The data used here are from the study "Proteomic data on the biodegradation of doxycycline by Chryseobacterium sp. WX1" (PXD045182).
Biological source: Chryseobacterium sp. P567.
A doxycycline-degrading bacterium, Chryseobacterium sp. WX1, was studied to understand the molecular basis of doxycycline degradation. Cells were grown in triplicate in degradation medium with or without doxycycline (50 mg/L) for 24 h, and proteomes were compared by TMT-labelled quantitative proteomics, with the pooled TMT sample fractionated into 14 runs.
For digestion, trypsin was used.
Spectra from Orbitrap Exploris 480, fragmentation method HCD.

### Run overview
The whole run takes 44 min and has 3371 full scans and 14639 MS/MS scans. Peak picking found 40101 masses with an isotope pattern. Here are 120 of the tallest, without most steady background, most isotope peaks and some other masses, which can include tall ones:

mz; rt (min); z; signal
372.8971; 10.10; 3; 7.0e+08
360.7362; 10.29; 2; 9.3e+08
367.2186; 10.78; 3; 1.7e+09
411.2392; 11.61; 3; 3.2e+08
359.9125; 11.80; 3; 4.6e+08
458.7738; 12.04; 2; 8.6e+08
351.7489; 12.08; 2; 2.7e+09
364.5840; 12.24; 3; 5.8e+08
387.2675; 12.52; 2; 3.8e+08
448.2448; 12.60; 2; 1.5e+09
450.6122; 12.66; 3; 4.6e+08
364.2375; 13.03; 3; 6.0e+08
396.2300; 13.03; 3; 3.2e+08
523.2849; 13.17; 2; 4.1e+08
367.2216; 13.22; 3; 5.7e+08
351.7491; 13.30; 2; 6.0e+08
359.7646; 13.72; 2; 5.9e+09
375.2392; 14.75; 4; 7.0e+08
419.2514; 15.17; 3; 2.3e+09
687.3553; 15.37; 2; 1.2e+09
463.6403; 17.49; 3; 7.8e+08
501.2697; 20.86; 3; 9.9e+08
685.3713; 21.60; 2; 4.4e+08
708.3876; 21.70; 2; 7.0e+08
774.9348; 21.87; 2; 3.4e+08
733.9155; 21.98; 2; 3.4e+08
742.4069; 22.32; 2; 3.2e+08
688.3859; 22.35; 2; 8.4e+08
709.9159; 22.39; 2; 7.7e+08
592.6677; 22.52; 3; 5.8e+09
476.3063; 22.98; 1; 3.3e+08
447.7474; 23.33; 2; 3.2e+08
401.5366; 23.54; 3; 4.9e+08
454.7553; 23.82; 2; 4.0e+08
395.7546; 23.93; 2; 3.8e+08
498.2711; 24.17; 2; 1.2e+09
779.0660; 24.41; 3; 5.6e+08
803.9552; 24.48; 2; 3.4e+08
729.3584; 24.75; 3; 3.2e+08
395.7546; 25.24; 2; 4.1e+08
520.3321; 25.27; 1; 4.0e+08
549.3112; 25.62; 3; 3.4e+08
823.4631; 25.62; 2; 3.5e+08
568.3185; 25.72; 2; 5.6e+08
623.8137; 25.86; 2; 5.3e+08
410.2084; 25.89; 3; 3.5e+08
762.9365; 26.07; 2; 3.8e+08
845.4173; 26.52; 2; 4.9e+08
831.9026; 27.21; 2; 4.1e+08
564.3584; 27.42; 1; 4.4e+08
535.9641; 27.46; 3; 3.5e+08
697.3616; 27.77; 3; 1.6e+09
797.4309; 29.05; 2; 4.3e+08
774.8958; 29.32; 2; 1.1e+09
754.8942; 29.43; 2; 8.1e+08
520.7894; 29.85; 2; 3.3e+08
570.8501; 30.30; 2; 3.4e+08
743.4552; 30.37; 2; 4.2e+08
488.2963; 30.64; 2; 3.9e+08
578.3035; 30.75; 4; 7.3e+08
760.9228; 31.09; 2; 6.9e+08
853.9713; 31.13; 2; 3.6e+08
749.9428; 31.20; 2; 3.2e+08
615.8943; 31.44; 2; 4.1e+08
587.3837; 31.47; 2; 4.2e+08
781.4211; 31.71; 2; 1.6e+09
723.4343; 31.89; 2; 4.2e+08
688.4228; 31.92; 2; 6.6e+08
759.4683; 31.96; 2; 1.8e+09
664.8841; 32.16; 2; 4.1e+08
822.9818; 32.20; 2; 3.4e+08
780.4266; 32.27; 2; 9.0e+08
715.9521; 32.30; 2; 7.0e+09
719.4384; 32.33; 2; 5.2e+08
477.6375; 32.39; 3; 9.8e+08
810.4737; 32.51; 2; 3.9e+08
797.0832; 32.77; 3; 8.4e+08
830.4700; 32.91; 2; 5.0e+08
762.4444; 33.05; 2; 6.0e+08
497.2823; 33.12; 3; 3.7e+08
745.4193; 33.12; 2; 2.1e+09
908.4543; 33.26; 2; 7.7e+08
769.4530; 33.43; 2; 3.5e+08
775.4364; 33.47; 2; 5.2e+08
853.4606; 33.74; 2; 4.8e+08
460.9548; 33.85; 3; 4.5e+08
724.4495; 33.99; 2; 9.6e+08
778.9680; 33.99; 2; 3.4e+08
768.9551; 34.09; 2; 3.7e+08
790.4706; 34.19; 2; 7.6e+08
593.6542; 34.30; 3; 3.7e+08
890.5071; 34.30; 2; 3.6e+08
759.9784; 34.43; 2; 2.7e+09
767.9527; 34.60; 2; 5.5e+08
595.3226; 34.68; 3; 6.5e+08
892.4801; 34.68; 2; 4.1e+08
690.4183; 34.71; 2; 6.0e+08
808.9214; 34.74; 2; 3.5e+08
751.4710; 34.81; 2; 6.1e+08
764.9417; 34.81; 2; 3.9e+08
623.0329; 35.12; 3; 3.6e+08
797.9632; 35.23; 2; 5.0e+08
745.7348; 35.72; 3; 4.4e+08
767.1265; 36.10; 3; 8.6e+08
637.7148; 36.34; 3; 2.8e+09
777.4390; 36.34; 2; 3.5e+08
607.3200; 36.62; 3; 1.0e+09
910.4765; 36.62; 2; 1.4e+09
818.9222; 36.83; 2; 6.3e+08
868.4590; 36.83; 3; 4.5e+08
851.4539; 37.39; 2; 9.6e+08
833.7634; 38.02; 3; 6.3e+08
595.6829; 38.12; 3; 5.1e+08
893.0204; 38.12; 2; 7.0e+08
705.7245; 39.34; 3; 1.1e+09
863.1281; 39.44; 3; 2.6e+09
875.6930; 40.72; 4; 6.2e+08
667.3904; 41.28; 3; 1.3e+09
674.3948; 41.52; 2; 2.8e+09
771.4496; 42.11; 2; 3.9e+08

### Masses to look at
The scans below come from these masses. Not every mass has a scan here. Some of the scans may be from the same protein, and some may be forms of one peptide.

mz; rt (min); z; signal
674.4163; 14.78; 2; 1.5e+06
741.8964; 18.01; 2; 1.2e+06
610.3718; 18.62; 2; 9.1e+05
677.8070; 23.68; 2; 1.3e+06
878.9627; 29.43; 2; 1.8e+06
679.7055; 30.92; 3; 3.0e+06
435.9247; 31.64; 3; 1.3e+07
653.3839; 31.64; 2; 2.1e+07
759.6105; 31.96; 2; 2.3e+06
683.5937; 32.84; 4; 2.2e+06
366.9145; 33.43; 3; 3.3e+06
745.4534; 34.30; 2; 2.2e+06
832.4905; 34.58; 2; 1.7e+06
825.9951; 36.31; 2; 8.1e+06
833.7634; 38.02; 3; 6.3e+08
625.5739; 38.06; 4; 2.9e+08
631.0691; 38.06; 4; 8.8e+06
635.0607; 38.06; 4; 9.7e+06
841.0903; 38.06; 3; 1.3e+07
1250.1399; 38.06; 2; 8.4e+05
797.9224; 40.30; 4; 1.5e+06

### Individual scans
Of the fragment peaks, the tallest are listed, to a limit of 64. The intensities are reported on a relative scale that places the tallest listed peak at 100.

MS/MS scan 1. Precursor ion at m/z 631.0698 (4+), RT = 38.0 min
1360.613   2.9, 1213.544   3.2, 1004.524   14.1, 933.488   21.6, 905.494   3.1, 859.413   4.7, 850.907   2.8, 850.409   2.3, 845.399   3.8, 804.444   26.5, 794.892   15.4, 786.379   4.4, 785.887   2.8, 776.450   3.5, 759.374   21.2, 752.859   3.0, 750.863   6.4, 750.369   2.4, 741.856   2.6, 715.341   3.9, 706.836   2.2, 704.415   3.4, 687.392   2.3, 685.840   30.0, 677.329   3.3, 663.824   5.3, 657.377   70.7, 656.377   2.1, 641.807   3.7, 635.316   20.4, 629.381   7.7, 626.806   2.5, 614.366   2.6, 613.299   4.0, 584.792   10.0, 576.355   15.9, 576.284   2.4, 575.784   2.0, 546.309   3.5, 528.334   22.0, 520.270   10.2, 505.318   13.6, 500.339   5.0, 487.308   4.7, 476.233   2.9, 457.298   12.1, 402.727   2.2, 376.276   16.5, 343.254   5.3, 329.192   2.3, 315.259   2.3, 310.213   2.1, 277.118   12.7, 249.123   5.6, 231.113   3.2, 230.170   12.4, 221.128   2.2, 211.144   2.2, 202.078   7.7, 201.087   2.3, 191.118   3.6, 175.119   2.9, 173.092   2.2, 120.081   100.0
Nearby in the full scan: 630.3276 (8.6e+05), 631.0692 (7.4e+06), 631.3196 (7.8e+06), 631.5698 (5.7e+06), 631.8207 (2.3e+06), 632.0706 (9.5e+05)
What each peak is: 120.08 (immonium F) | 173.09 (int. AE-CO) | 201.09 (int. AE) | 221.13 (int. FT-CO) | 230.17 (intact tag) | 231.11 (int. FT-H2O) | 249.12 (int. FT) | 277.12 (int. EF) | 315.26 (a1) | 343.25 (b1) | 376.28 (y1) | 457.30 (b2) | 487.31 (y2-H2O) | 500.34 (a3) | 505.32 (y2) | 528.33 (b3) | 575.78 (y8-H2O^2+) | 576.28 (y8-NH3^2+) | 576.36 (y3) | 584.79 (y8^2+) | 629.38 (a4) | 635.32 (y9^2+) | 657.38 (b4) | 677.33 (y10-NH3^2+) | 685.84 (y10^2+) | 687.39 (y4-NH3) | 704.42 (y4) | 750.37 (y11-H2O^2+) | 750.86 (y11-NH3^2+) | 759.37 (y11^2+) | 776.45 (a5) | 785.89 (y12-H2O^2+) | 786.38 (y12-NH3^2+) | 794.89 (y12^2+) | 804.44 (b5) | 850.41 (y13-H2O^2+) | 850.91 (y13-NH3^2+) | 859.41 (y13^2+) | 905.49 (a6) | 933.49 (b6) | 1004.52 (b7)
Best hit: [+229.1629]-INAEFEAFTTEANQQAEK[+229.1629], carrying a sodium ion in place of a proton (+21.982 Da) at an undetermined site
Probability: 90%

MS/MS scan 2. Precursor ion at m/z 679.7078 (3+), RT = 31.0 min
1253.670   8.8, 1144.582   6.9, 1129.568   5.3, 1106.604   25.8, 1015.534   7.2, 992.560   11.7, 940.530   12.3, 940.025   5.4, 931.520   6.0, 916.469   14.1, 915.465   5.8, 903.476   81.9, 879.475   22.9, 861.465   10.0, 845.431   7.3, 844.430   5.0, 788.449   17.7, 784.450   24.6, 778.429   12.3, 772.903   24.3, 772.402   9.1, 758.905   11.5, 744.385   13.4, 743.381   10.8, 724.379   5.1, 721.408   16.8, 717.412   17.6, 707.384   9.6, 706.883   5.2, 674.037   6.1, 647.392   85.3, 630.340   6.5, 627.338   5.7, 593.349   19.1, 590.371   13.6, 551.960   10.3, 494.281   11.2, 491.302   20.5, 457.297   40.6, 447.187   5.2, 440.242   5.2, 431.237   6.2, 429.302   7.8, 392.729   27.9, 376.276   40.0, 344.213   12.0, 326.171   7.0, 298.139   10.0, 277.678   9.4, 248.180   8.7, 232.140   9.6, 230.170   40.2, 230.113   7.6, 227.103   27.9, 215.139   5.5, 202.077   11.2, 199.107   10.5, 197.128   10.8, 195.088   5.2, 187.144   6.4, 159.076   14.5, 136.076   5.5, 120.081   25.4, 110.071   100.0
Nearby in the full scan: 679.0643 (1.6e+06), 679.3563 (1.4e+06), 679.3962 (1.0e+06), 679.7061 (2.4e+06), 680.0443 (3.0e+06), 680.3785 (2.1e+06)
What each peak is: 110.07 (immonium H) | 120.08 (immonium F) | 136.08 (immonium Y) | 159.08 (int. GT) | 187.14 (int. TL-CO) | 195.09 (int. HG) | 197.13 (int. TL-H2O) | 215.14 (int. TL) | 230.17 (intact tag) | 376.28 (y1) | 392.73 (y5^2+) | 491.30 (y2) | 494.28 (b2) | 590.37 (y3) | 593.35 (b3) | 647.39 (y4) | 674.04 (precursor-NH3^3+) | 721.41 (b4) | 724.38 (b11^2+) | 778.43 (b5) | 784.45 (y5) | 861.47 (b6-H2O) | 879.48 (b6) | 931.52 (y6) | 992.56 (b7) | 1106.60 (b8) | 1253.67 (b9)
Best hit: [+229.1629]-YTVQGTLNFHGVDK[+229.1629]
Probability: 99%

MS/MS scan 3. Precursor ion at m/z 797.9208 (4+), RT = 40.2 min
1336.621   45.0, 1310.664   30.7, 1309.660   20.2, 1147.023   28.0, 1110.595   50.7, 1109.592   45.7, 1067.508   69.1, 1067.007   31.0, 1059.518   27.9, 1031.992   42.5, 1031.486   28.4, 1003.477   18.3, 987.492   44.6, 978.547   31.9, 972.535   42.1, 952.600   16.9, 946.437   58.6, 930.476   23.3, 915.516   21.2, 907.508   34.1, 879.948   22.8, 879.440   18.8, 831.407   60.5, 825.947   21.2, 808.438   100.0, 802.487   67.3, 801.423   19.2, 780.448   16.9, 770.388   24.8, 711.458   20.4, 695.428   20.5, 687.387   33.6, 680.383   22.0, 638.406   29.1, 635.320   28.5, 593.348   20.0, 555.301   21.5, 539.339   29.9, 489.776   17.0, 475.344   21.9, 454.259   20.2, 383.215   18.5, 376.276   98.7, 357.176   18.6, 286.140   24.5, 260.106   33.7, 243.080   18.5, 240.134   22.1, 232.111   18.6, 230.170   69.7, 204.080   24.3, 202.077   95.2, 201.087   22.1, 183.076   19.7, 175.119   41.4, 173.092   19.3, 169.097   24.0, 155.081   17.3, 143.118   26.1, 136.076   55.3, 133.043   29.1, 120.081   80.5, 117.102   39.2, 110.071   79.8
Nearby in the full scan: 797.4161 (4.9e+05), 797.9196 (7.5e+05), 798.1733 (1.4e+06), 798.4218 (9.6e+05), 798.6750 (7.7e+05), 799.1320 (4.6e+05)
What each peak is: 110.07 (immonium H) | 136.08 (immonium Y) | 230.17 (intact tag) | 376.28 (y1) | 475.34 (y2) | 555.30 (y8^2+) | 593.35 (b3) | 638.41 (y3) | 680.38 (b4) | 695.43 (y4) | 780.45 (a5) | 808.44 (b5) | 907.51 (b6) | 915.52 (y6) | 972.54 (y7) | 978.55 (b7) | 1109.59 (b8) | 1110.60 (b8 isotope)
Best hit: [+229.1629]-LYSSQVAMDTTIEAVQIHGGYGYVK[+229.1629]
Probability: 99%

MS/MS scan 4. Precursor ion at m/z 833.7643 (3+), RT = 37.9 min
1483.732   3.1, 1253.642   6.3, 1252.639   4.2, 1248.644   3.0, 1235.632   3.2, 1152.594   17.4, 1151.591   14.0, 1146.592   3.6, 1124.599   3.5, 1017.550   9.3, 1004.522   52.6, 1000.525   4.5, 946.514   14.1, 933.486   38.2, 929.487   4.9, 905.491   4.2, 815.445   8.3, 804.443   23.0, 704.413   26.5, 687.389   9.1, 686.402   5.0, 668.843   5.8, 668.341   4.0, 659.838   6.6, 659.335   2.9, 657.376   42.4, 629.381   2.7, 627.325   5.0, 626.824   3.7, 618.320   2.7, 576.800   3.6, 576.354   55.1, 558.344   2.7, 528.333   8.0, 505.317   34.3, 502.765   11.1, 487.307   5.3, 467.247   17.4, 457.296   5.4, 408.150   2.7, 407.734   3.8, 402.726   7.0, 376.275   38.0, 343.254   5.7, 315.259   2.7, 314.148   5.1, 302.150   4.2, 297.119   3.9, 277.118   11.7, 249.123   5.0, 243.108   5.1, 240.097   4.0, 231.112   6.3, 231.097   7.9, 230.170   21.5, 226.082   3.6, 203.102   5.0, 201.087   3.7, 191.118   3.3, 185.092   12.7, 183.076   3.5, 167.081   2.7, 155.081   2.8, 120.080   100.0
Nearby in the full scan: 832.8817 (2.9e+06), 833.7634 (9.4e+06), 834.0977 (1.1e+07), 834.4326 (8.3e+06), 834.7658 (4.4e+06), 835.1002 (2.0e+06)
Compared with scan 1, this peptide measures about 21.98 Da lighter. Shared peaks include scan 1's b4, b5, b6, b7, y1, y2, y3 and y4.
What each peak is: 120.08 (immonium F) | 183.08 (int. AE-H2O) | 185.09 (int. TT-H2O) | 201.09 (int. AE) | 203.10 (int. TT) | 230.17 (intact tag) | 231.10 (int. TE) | 231.11 (int. FT-H2O) | 243.11 (int. NQ) | 249.12 (int. FT) | 277.12 (int. EF) | 314.15 (int. ANQ) | 315.26 (a1) | 343.25 (b1) | 376.28 (y1) | 407.73 (y5-H2O^2+) | 457.30 (b2) | 487.31 (y2-H2O) | 505.32 (y2) | 528.33 (b3) | 558.34 (y3-H2O) | 576.35 (y3) | 629.38 (a4) | 657.38 (b4) | 686.40 (y4-H2O) | 687.39 (y4-NH3) | 704.41 (y4) | 804.44 (b5) | 815.45 (y5-NH3) | 905.49 (a6) | 929.49 (y6-NH3) | 933.49 (b6) | 946.51 (y6) | 1000.53 (y7-NH3) | 1004.52 (b7) | 1017.55 (y7) | 1146.59 (y8) | 1151.59 (b8) | 1152.59 (b8 isotope) | 1252.64 (b9) | 1253.64 (b9 isotope)
Best hit: [+229.1629]-INAEFEAFTTEANQQAEK[+229.1629]
Probability: 99%

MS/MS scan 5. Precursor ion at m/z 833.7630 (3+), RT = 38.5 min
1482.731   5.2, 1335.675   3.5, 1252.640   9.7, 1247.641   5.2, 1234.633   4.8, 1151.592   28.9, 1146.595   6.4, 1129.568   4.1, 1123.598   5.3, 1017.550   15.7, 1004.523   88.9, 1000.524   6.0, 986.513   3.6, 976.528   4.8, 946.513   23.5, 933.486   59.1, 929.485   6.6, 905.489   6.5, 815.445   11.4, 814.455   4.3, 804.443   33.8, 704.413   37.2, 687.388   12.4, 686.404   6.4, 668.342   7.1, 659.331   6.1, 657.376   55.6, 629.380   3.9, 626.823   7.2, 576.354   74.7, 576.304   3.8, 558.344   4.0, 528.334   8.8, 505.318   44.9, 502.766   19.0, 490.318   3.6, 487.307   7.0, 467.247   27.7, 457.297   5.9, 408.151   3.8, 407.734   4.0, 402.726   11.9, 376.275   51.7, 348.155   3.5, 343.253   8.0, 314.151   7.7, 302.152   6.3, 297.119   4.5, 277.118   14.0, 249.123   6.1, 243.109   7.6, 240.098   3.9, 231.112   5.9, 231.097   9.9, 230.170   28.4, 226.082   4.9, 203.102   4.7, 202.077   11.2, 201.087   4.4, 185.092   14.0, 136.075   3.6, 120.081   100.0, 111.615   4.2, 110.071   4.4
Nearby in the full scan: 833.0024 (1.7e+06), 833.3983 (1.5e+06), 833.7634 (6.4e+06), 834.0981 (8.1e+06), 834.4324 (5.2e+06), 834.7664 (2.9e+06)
Same precursor as scan 4. Recurring here: scan 4's b9, y1, y2, y3, y4, y6, y7 and y8.
What each peak is: 120.08 (immonium F) | 185.09 (int. TT-H2O) | 201.09 (int. AE) | 203.10 (int. TT) | 230.17 (intact tag) | 231.10 (int. TE) | 231.11 (int. FT-H2O) | 243.11 (int. NQ) | 249.12 (int. FT) | 277.12 (int. EF) | 343.25 (b1) | 348.16 (int. AEF) | 376.28 (y1) | 407.73 (y5-H2O^2+) | 457.30 (b2) | 487.31 (y2-H2O) | 505.32 (y2) | 528.33 (b3) | 558.34 (y3-H2O) | 576.35 (y3) | 629.38 (a4) | 657.38 (b4) | 686.40 (y4-H2O) | 687.39 (y4-NH3) | 704.41 (y4) | 804.44 (b5) | 814.46 (y5-H2O) | 815.45 (y5-NH3) | 905.49 (a6) | 929.49 (y6-NH3) | 933.49 (b6) | 946.51 (y6) | 976.53 (a7) | 986.51 (b7-H2O) | 1000.52 (y7-NH3) | 1004.52 (b7) | 1017.55 (y7) | 1123.60 (a8) | 1129.57 (y8-NH3) | 1146.60 (y8) | 1151.59 (b8) | 1234.63 (b9-H2O) | 1247.64 (y9) | 1252.64 (b9) | 1335.68 (b10-H2O) | 1482.73 (b11)
Best hit: [+229.1629]-INAEFEAFTTEANQQAEK[+229.1629]
Probability: 99%

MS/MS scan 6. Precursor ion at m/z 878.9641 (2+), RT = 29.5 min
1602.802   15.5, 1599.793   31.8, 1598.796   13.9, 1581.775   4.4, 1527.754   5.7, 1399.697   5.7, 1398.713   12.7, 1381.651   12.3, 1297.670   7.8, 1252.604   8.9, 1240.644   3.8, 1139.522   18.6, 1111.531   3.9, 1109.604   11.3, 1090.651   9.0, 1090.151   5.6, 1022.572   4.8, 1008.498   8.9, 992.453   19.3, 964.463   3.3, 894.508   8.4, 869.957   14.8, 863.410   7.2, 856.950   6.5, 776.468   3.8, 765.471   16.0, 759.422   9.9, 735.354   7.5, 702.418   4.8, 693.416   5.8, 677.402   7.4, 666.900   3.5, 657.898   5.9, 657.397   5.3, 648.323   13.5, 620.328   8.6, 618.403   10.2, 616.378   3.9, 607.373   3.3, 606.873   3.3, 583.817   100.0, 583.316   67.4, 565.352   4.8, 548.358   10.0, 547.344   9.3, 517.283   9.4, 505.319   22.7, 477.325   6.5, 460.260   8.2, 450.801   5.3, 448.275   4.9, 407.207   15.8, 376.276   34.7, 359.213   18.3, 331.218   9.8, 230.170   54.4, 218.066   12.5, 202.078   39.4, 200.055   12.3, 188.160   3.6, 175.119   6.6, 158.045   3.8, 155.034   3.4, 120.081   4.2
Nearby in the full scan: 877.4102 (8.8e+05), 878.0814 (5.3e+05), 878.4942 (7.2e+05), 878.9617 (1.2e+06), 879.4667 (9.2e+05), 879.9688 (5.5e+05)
What each peak is: 120.08 (immonium F) | 230.17 (intact tag) | 331.22 (a1) | 359.21 (b1) | 376.28 (y1) | 460.26 (b2) | 505.32 (y2) | 517.28 (b3) | 618.40 (y3) | 620.33 (a4) | 648.32 (b4) | 735.35 (b5) | 765.47 (y4) | 863.41 (b6) | 869.96 (precursor-H2O^2+) | 894.51 (y5) | 964.46 (a7) | 992.45 (b7) | 1022.57 (y6) | 1109.60 (y7) | 1111.53 (a8) | 1139.52 (b8) | 1240.64 (y8) | 1252.60 (b9) | 1297.67 (y9) | 1381.65 (b10) | 1398.71 (y10)
Best hit: [+229.1629]-ETGMSQEFIEK[+229.1629]
Probability: 99%

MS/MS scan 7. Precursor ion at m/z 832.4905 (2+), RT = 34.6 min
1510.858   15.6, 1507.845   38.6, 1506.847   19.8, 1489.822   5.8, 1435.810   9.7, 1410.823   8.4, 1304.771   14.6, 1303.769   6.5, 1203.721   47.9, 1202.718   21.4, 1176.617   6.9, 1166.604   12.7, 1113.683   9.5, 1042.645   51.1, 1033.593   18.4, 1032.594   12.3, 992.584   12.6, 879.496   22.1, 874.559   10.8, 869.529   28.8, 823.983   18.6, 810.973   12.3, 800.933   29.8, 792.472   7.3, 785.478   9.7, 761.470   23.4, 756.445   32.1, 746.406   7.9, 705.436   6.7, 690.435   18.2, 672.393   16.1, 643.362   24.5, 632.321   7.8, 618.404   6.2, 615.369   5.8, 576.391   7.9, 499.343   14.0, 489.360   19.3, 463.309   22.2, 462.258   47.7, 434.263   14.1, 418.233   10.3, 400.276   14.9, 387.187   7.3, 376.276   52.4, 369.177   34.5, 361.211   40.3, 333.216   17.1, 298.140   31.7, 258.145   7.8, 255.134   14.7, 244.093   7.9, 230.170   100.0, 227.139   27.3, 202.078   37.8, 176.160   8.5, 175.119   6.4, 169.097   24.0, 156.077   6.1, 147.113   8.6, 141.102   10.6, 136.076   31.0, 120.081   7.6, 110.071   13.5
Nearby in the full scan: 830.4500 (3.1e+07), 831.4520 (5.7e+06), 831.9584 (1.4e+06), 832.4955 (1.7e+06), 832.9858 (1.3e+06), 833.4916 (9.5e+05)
What each peak is: 230.17 (intact tag) | 333.22 (a1) | 361.21 (b1) | 376.28 (y1) | 434.26 (a2) | 462.26 (b2) | 489.36 (y2) | 618.40 (y3) | 672.39 (b4) | 705.44 (y4) | 785.48 (b5) | 792.47 (y5) | 823.98 (precursor-NH3^2+) | 879.50 (y6) | 992.58 (y7) | 1202.72 (y9) | 1303.77 (y10)
Best hit: [+229.1629]-MTPIISSSELK[+229.1629]
Probability: 99%

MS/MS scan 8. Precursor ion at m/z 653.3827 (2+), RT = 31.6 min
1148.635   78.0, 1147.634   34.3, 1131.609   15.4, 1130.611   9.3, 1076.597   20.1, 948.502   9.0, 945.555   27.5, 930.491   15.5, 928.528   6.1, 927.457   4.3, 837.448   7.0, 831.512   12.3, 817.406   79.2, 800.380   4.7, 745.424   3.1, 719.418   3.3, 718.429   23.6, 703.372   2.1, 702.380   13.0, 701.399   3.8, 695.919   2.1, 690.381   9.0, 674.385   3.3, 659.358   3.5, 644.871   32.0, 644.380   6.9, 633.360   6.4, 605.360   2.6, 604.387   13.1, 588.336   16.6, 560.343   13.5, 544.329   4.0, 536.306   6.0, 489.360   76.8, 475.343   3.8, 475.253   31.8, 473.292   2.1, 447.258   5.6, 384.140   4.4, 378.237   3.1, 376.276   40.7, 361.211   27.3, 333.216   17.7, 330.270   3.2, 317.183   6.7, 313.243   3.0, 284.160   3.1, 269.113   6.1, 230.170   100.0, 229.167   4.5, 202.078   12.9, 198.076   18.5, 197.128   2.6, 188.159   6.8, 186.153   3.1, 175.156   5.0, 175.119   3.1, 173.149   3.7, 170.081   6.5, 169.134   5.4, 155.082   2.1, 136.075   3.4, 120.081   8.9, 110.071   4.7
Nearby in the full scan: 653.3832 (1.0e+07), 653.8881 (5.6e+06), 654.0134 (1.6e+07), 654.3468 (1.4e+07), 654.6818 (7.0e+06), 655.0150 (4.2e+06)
What each peak is: 230.17 (intact tag) | 333.22 (a1) | 361.21 (b1) | 376.28 (y1) | 447.26 (a2) | 475.25 (b2) | 489.36 (y2) | 560.34 (a3) | 588.34 (b3) | 604.39 (y3) | 644.38 (precursor-H2O^2+) | 644.87 (precursor-NH3^2+) | 674.39 (a4) | 701.40 (y4-NH3) | 702.38 (b4) | 718.43 (y4) | 800.38 (b5-NH3) | 817.41 (b5) | 831.51 (y5) | 928.53 (y6-NH3) | 930.49 (b6) | 945.56 (y6)
Best hit: [+229.1629]-MNLNDLK[+229.1629]
Probability: 99%

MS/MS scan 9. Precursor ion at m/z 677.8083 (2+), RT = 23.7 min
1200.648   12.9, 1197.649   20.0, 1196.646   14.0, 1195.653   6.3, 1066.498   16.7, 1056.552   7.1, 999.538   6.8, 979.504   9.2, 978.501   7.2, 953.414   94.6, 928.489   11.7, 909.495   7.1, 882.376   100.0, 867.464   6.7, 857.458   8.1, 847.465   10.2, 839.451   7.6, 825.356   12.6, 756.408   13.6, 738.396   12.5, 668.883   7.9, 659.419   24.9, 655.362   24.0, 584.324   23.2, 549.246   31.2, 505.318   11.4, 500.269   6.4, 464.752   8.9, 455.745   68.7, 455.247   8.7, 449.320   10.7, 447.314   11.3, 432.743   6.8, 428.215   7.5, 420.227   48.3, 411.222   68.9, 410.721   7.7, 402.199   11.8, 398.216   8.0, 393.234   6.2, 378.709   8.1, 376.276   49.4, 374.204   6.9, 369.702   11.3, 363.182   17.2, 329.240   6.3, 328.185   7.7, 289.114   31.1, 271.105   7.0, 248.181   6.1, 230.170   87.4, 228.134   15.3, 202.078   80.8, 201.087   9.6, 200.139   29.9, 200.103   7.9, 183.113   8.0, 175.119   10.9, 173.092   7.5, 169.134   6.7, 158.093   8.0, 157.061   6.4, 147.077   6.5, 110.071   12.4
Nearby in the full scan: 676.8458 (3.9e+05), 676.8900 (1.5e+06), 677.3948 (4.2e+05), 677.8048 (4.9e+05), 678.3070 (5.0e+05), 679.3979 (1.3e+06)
What each peak is: 147.08 (a2) | 157.06 (b2-H2O) | 158.09 (y1-NH3) | 175.12 (y1) | 271.11 (b3-H2O) | 289.11 (b3) | 363.18 (y3) | 374.20 (a4) | 402.20 (b4) | 549.25 (y5) | 825.36 (y7) | 882.38 (y8) | 953.41 (y9) | 1066.50 (y10)
Best hit: SSNLAGFEGEMGR
Probability: 99%

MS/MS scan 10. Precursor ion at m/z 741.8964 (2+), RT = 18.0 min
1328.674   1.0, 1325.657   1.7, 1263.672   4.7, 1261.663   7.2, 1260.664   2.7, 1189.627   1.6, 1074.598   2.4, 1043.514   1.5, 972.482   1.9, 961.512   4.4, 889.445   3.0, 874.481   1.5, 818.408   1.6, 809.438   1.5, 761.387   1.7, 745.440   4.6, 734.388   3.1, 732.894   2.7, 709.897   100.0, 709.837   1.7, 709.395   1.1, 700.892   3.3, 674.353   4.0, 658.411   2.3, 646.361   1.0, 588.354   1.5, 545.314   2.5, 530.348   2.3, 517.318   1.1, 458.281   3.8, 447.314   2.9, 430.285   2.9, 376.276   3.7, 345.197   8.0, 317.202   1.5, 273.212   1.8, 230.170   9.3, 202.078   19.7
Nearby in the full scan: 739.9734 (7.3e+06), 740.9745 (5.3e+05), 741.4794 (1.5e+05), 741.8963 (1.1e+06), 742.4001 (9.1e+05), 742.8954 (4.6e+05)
What each peak is: 230.17 (intact tag) | 317.20 (a1) | 345.20 (b1) | 376.28 (y1) | 430.29 (a2) | 447.31 (y2) | 458.28 (b2) | 517.32 (a3) | 530.35 (y3-CH4SO) | 545.31 (b3) | 646.36 (a4) | 658.41 (y5-CH4SO) | 674.35 (b4) | 709.90 (precursor-CH4SO^2+) | 732.89 (precursor-H2O^2+) | 745.44 (y6-CH4SO) | 761.39 (b5) | 809.44 (y6) | 818.41 (b6) | 874.48 (y7-CH4SO) | 889.45 (b7) | 961.51 (y8-CH4SO) | 972.48 (b8-CH4SO) | 1043.51 (b9-CH4SO) | 1074.60 (y9-CH4SO)
Best hit: [+229.1629]-DISESGAM[+15.9949]AK[+229.1629]
Probability: 99%

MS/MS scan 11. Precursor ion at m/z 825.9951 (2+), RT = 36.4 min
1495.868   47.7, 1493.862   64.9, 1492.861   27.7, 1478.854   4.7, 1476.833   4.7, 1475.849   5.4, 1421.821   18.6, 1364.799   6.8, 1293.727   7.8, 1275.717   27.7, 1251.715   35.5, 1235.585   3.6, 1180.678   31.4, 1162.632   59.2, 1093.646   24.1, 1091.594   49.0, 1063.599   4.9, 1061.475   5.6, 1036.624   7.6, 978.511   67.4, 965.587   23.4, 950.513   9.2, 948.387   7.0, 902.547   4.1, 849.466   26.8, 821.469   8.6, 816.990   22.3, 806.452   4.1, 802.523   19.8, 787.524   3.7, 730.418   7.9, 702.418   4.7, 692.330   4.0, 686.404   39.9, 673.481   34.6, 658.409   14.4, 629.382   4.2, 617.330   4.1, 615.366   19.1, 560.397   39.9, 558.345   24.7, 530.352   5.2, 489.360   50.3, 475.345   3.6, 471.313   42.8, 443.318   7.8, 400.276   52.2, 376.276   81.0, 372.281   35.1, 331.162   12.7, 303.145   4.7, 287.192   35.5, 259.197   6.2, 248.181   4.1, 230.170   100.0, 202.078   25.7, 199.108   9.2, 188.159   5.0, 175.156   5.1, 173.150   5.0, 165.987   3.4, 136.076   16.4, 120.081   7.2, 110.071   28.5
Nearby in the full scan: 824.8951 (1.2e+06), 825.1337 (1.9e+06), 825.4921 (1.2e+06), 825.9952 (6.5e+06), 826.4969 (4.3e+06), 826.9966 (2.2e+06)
What each peak is: 136.08 (immonium Y) | 230.17 (intact tag) | 259.20 (a1) | 287.19 (b1) | 372.28 (a2) | 376.28 (y1) | 400.28 (b2) | 443.32 (a3) | 471.31 (b3) | 489.36 (y2) | 530.35 (a4) | 558.35 (b4) | 560.40 (y3) | 615.37 (b5) | 658.41 (a6) | 673.48 (y4) | 686.40 (b6) | 802.52 (y5) | 816.99 (precursor-H2O^2+) | 821.47 (a7) | 849.47 (b7) | 950.51 (a8) | 965.59 (y6) | 978.51 (b8) | 1036.62 (y7) | 1063.60 (a9) | 1091.59 (b9) | 1093.65 (y8) | 1162.63 (b10) | 1180.68 (y9) | 1251.72 (y10) | 1275.72 (b11) | 1364.80 (y11)
Best hit: [+229.1629]-GIASGAYELALK[+229.1629]
Probability: 99%

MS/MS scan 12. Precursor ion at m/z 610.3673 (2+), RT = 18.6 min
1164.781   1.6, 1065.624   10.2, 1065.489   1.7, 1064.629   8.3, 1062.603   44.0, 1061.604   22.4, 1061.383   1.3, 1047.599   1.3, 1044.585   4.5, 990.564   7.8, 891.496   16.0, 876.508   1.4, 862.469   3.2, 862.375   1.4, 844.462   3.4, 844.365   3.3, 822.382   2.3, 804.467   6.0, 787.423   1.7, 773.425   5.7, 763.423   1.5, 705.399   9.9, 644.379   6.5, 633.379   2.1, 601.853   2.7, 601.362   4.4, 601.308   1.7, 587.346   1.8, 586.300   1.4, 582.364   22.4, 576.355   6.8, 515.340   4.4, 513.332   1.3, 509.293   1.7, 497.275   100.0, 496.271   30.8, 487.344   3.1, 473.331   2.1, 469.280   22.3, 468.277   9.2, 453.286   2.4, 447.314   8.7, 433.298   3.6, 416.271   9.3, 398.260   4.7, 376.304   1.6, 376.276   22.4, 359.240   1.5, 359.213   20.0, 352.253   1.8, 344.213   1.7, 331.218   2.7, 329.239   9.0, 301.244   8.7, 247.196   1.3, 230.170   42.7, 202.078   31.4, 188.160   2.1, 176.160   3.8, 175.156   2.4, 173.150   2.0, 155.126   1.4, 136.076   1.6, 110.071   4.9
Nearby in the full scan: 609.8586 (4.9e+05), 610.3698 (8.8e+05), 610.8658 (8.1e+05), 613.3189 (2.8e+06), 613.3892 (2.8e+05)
What each peak is: 230.17 (intact tag) | 301.24 (a1) | 329.24 (b1) | 376.28 (y1) | 398.26 (b2-H2O) | 416.27 (b2) | 447.31 (y2) | 487.34 (a3) | 515.34 (b3) | 576.36 (y3) | 601.36 (precursor-H2O^2+) | 601.85 (precursor-NH3^2+) | 644.38 (b4) | 705.40 (y4) | 773.43 (b5) | 804.47 (y5) | 844.46 (b6) | 891.50 (y6)
Best hit: [+229.1629]-VSVEEAK[+229.1629]
Probability: 90%

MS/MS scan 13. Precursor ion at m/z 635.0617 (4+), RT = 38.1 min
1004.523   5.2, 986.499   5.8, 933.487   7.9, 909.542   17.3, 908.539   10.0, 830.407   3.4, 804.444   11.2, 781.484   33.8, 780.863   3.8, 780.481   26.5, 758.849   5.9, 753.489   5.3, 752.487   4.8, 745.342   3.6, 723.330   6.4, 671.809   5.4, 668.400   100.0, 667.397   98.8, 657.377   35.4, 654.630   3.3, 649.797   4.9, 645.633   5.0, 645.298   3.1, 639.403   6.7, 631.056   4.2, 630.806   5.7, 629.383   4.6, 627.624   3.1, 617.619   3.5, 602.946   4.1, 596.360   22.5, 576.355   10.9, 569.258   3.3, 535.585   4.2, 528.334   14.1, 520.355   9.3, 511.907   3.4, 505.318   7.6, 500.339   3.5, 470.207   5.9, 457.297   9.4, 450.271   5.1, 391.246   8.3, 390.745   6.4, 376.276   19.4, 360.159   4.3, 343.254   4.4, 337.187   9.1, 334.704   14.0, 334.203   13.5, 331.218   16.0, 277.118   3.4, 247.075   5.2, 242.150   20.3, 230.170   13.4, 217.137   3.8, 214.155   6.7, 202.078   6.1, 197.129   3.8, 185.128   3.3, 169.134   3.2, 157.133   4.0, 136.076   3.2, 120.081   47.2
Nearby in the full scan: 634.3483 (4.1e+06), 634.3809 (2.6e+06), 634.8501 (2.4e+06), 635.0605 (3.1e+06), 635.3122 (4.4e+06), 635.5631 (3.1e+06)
Against scan 4, the neutral mass is about 37.95 Da heavier. Recurring here: scan 4's b3, b4, b5, b6, b7, y1, y2 and y3.
What each peak is: 120.08 (immonium F) | 230.17 (intact tag) | 343.25 (b1) | 376.28 (y1) | 457.30 (b2) | 500.34 (a3) | 505.32 (y2) | 528.33 (b3) | 576.36 (y3) | 629.38 (a4) | 630.81 (precursor-NH3^4+) | 631.06 (precursor-NH3^4+ isotope) | 657.38 (b4) | 758.85 (y11-NH3^2+) | 804.44 (b5) | 933.49 (b6) | 1004.52 (b7)
Best hit: [+229.1629]-INAEFEAFTTEANQQAEK[+229.1629] plus a calcium ion in place of two protons (+37.947 Da), site not determined
Probability: 90%

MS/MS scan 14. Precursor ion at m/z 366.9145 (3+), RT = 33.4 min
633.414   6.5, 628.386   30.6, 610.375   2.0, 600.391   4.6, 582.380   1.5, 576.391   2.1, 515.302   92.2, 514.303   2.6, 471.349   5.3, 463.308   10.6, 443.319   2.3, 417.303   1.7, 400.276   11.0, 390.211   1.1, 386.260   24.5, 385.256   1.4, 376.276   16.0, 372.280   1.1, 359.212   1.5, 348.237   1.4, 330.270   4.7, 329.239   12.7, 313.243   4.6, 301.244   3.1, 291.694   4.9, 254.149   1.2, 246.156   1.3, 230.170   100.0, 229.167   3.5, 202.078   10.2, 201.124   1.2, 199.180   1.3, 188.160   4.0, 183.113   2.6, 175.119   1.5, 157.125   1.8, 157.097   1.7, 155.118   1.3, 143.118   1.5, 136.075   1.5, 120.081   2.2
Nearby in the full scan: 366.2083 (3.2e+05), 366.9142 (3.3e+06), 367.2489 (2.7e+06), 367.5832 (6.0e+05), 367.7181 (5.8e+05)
What each peak is: nothing assigned
Best hit: not identified

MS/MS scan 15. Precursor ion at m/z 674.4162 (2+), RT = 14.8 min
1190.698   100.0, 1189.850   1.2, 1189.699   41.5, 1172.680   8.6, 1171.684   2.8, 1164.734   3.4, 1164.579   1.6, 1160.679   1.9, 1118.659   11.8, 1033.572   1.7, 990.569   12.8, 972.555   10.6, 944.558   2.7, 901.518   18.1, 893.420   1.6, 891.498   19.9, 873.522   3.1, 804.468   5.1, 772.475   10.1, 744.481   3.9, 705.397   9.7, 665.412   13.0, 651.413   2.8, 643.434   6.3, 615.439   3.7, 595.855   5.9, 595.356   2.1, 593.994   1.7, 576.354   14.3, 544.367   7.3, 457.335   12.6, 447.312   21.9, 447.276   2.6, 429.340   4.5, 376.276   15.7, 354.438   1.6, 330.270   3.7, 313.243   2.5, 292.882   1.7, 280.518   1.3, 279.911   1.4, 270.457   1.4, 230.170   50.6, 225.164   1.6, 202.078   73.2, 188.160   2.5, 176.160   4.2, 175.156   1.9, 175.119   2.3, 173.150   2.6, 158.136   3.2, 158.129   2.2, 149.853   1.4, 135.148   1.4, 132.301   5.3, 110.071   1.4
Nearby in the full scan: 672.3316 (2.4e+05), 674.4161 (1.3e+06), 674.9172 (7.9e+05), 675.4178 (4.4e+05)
Relative to scan 12, this peptide measures about 128.10 Da heavier. The peaks in common include scan 12's y1, y2, y3, y4, y5 and y6. Moved by the same mass: scan 12's b1 to 457.34 (b2 here), b2 to 544.37 (b3 here), b3 to 643.43 (b4 here), b4 to 772.48 (b5 here), b5 to 901.52 (b6 here).
What each peak is: 230.17 (intact tag) | 330.27 (a1) | 376.28 (y1) | 429.34 (a2) | 447.31 (y2) | 457.34 (b2) | 544.37 (b3) | 576.35 (y3) | 615.44 (a4) | 643.43 (b4) | 665.41 (precursor-H2O^2+) | 705.40 (y4) | 744.48 (a5) | 772.48 (b5) | 804.47 (y5) | 873.52 (a6) | 891.50 (y6) | 901.52 (b6) | 944.56 (a7) | 972.56 (b7) | 990.57 (y7)
Best hit: K[+229.1629]VSVEEAK[+229.1629]
Probability: 80%
Alternative assignments: [+229.1629]-KVSVEEAK[+229.1629] (15%)
Too few site-determining ions to place the modification firmly.

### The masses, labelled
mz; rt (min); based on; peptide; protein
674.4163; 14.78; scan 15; K[+229.1629]VSVEEAK[+229.1629] (site uncertain); Histone H1 (A0A411DHK6)
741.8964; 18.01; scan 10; [+229.1629]-DISESGAM[+15.9949]AK[+229.1629]; Cyclohex-1-ene-1-carbonyl-CoA dehydrogenase (A0A411DLF9)
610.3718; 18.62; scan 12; [+229.1629]-VSVEEAK[+229.1629]; Histone H1 (A0A411DHK6)
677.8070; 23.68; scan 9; SSNLAGFEGEMGR; chorismate mutase (A0A411DT62)
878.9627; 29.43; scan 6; [+229.1629]-ETGMSQEFIEK[+229.1629]; chorismate mutase (A0A411DT62)
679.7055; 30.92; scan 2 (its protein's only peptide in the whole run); [+229.1629]-YTVQGTLNFHGVDK[+229.1629]; YceI family protein (A0AAD0YUC9) (rests on one peptide)
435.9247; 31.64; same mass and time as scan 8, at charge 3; [+229.1629]-MNLNDLK[+229.1629]; chorismate mutase (A0A411DT62)
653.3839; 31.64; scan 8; [+229.1629]-MNLNDLK[+229.1629]; chorismate mutase (A0A411DT62)
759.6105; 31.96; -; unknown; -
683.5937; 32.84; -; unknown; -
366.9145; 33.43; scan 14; unknown; -
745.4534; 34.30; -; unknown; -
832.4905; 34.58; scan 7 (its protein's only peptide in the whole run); [+229.1629]-MTPIISSSELK[+229.1629]; Sulfurtransferase (A0A411DRU8) (rests on one peptide)
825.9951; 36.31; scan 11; [+229.1629]-GIASGAYELALK[+229.1629]; Cyclohex-1-ene-1-carbonyl-CoA dehydrogenase (A0A411DLF9)
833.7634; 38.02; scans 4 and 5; [+229.1629]-INAEFEAFTTEANQQAEK[+229.1629]; Histone H1 (A0A411DHK6)
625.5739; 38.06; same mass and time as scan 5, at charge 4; [+229.1629]-INAEFEAFTTEANQQAEK[+229.1629]; Histone H1 (A0A411DHK6)
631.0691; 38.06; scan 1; [+229.1629]-INAEFEAFTTEANQQAEK[+229.1629], carrying a sodium ion in place of a proton (+21.982 Da) at an undetermined site; Histone H1 (A0A411DHK6)
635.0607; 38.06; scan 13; [+229.1629]-INAEFEAFTTEANQQAEK[+229.1629] with a calcium ion in place of two protons (+37.947 Da) (unlocalised); Histone H1 (A0A411DHK6)
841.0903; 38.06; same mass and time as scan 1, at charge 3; [+229.1629]-INAEFEAFTTEANQQAEK[+229.1629] with a sodium ion in place of a proton (+21.982 Da); the site is not settled; Histone H1 (A0A411DHK6)
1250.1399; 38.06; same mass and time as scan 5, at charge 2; [+229.1629]-INAEFEAFTTEANQQAEK[+229.1629]; Histone H1 (A0A411DHK6)
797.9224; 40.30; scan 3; [+229.1629]-LYSSQVAMDTTIEAVQIHGGYGYVK[+229.1629]; Cyclohex-1-ene-1-carbonyl-CoA dehydrogenase (A0A411DLF9)

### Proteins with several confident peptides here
- Scans 1, 4, 5, 12, 13 and 15: 3 peptides of Histone H1 (EU348_01095, A0A411DHK6, Chryseobacterium indologenes). These scans cover residues 8-25 and 50-57 of its 58 residues.
- Scans 3, 10 and 11: 3 peptides of Cyclohex-1-ene-1-carbonyl-CoA dehydrogenase (EU348_08455, A0A411DLF9, Chryseobacterium indologenes). These scans cover residues 252-263 and 311-345 of its 379 residues.
- Scans 6, 8 and 9: 3 peptides of chorismate mutase (EU348_21155, A0A411DT62, Chryseobacterium indologenes). These scans cover residues 1-7, 261-273 and 329-339 of its 359 residues.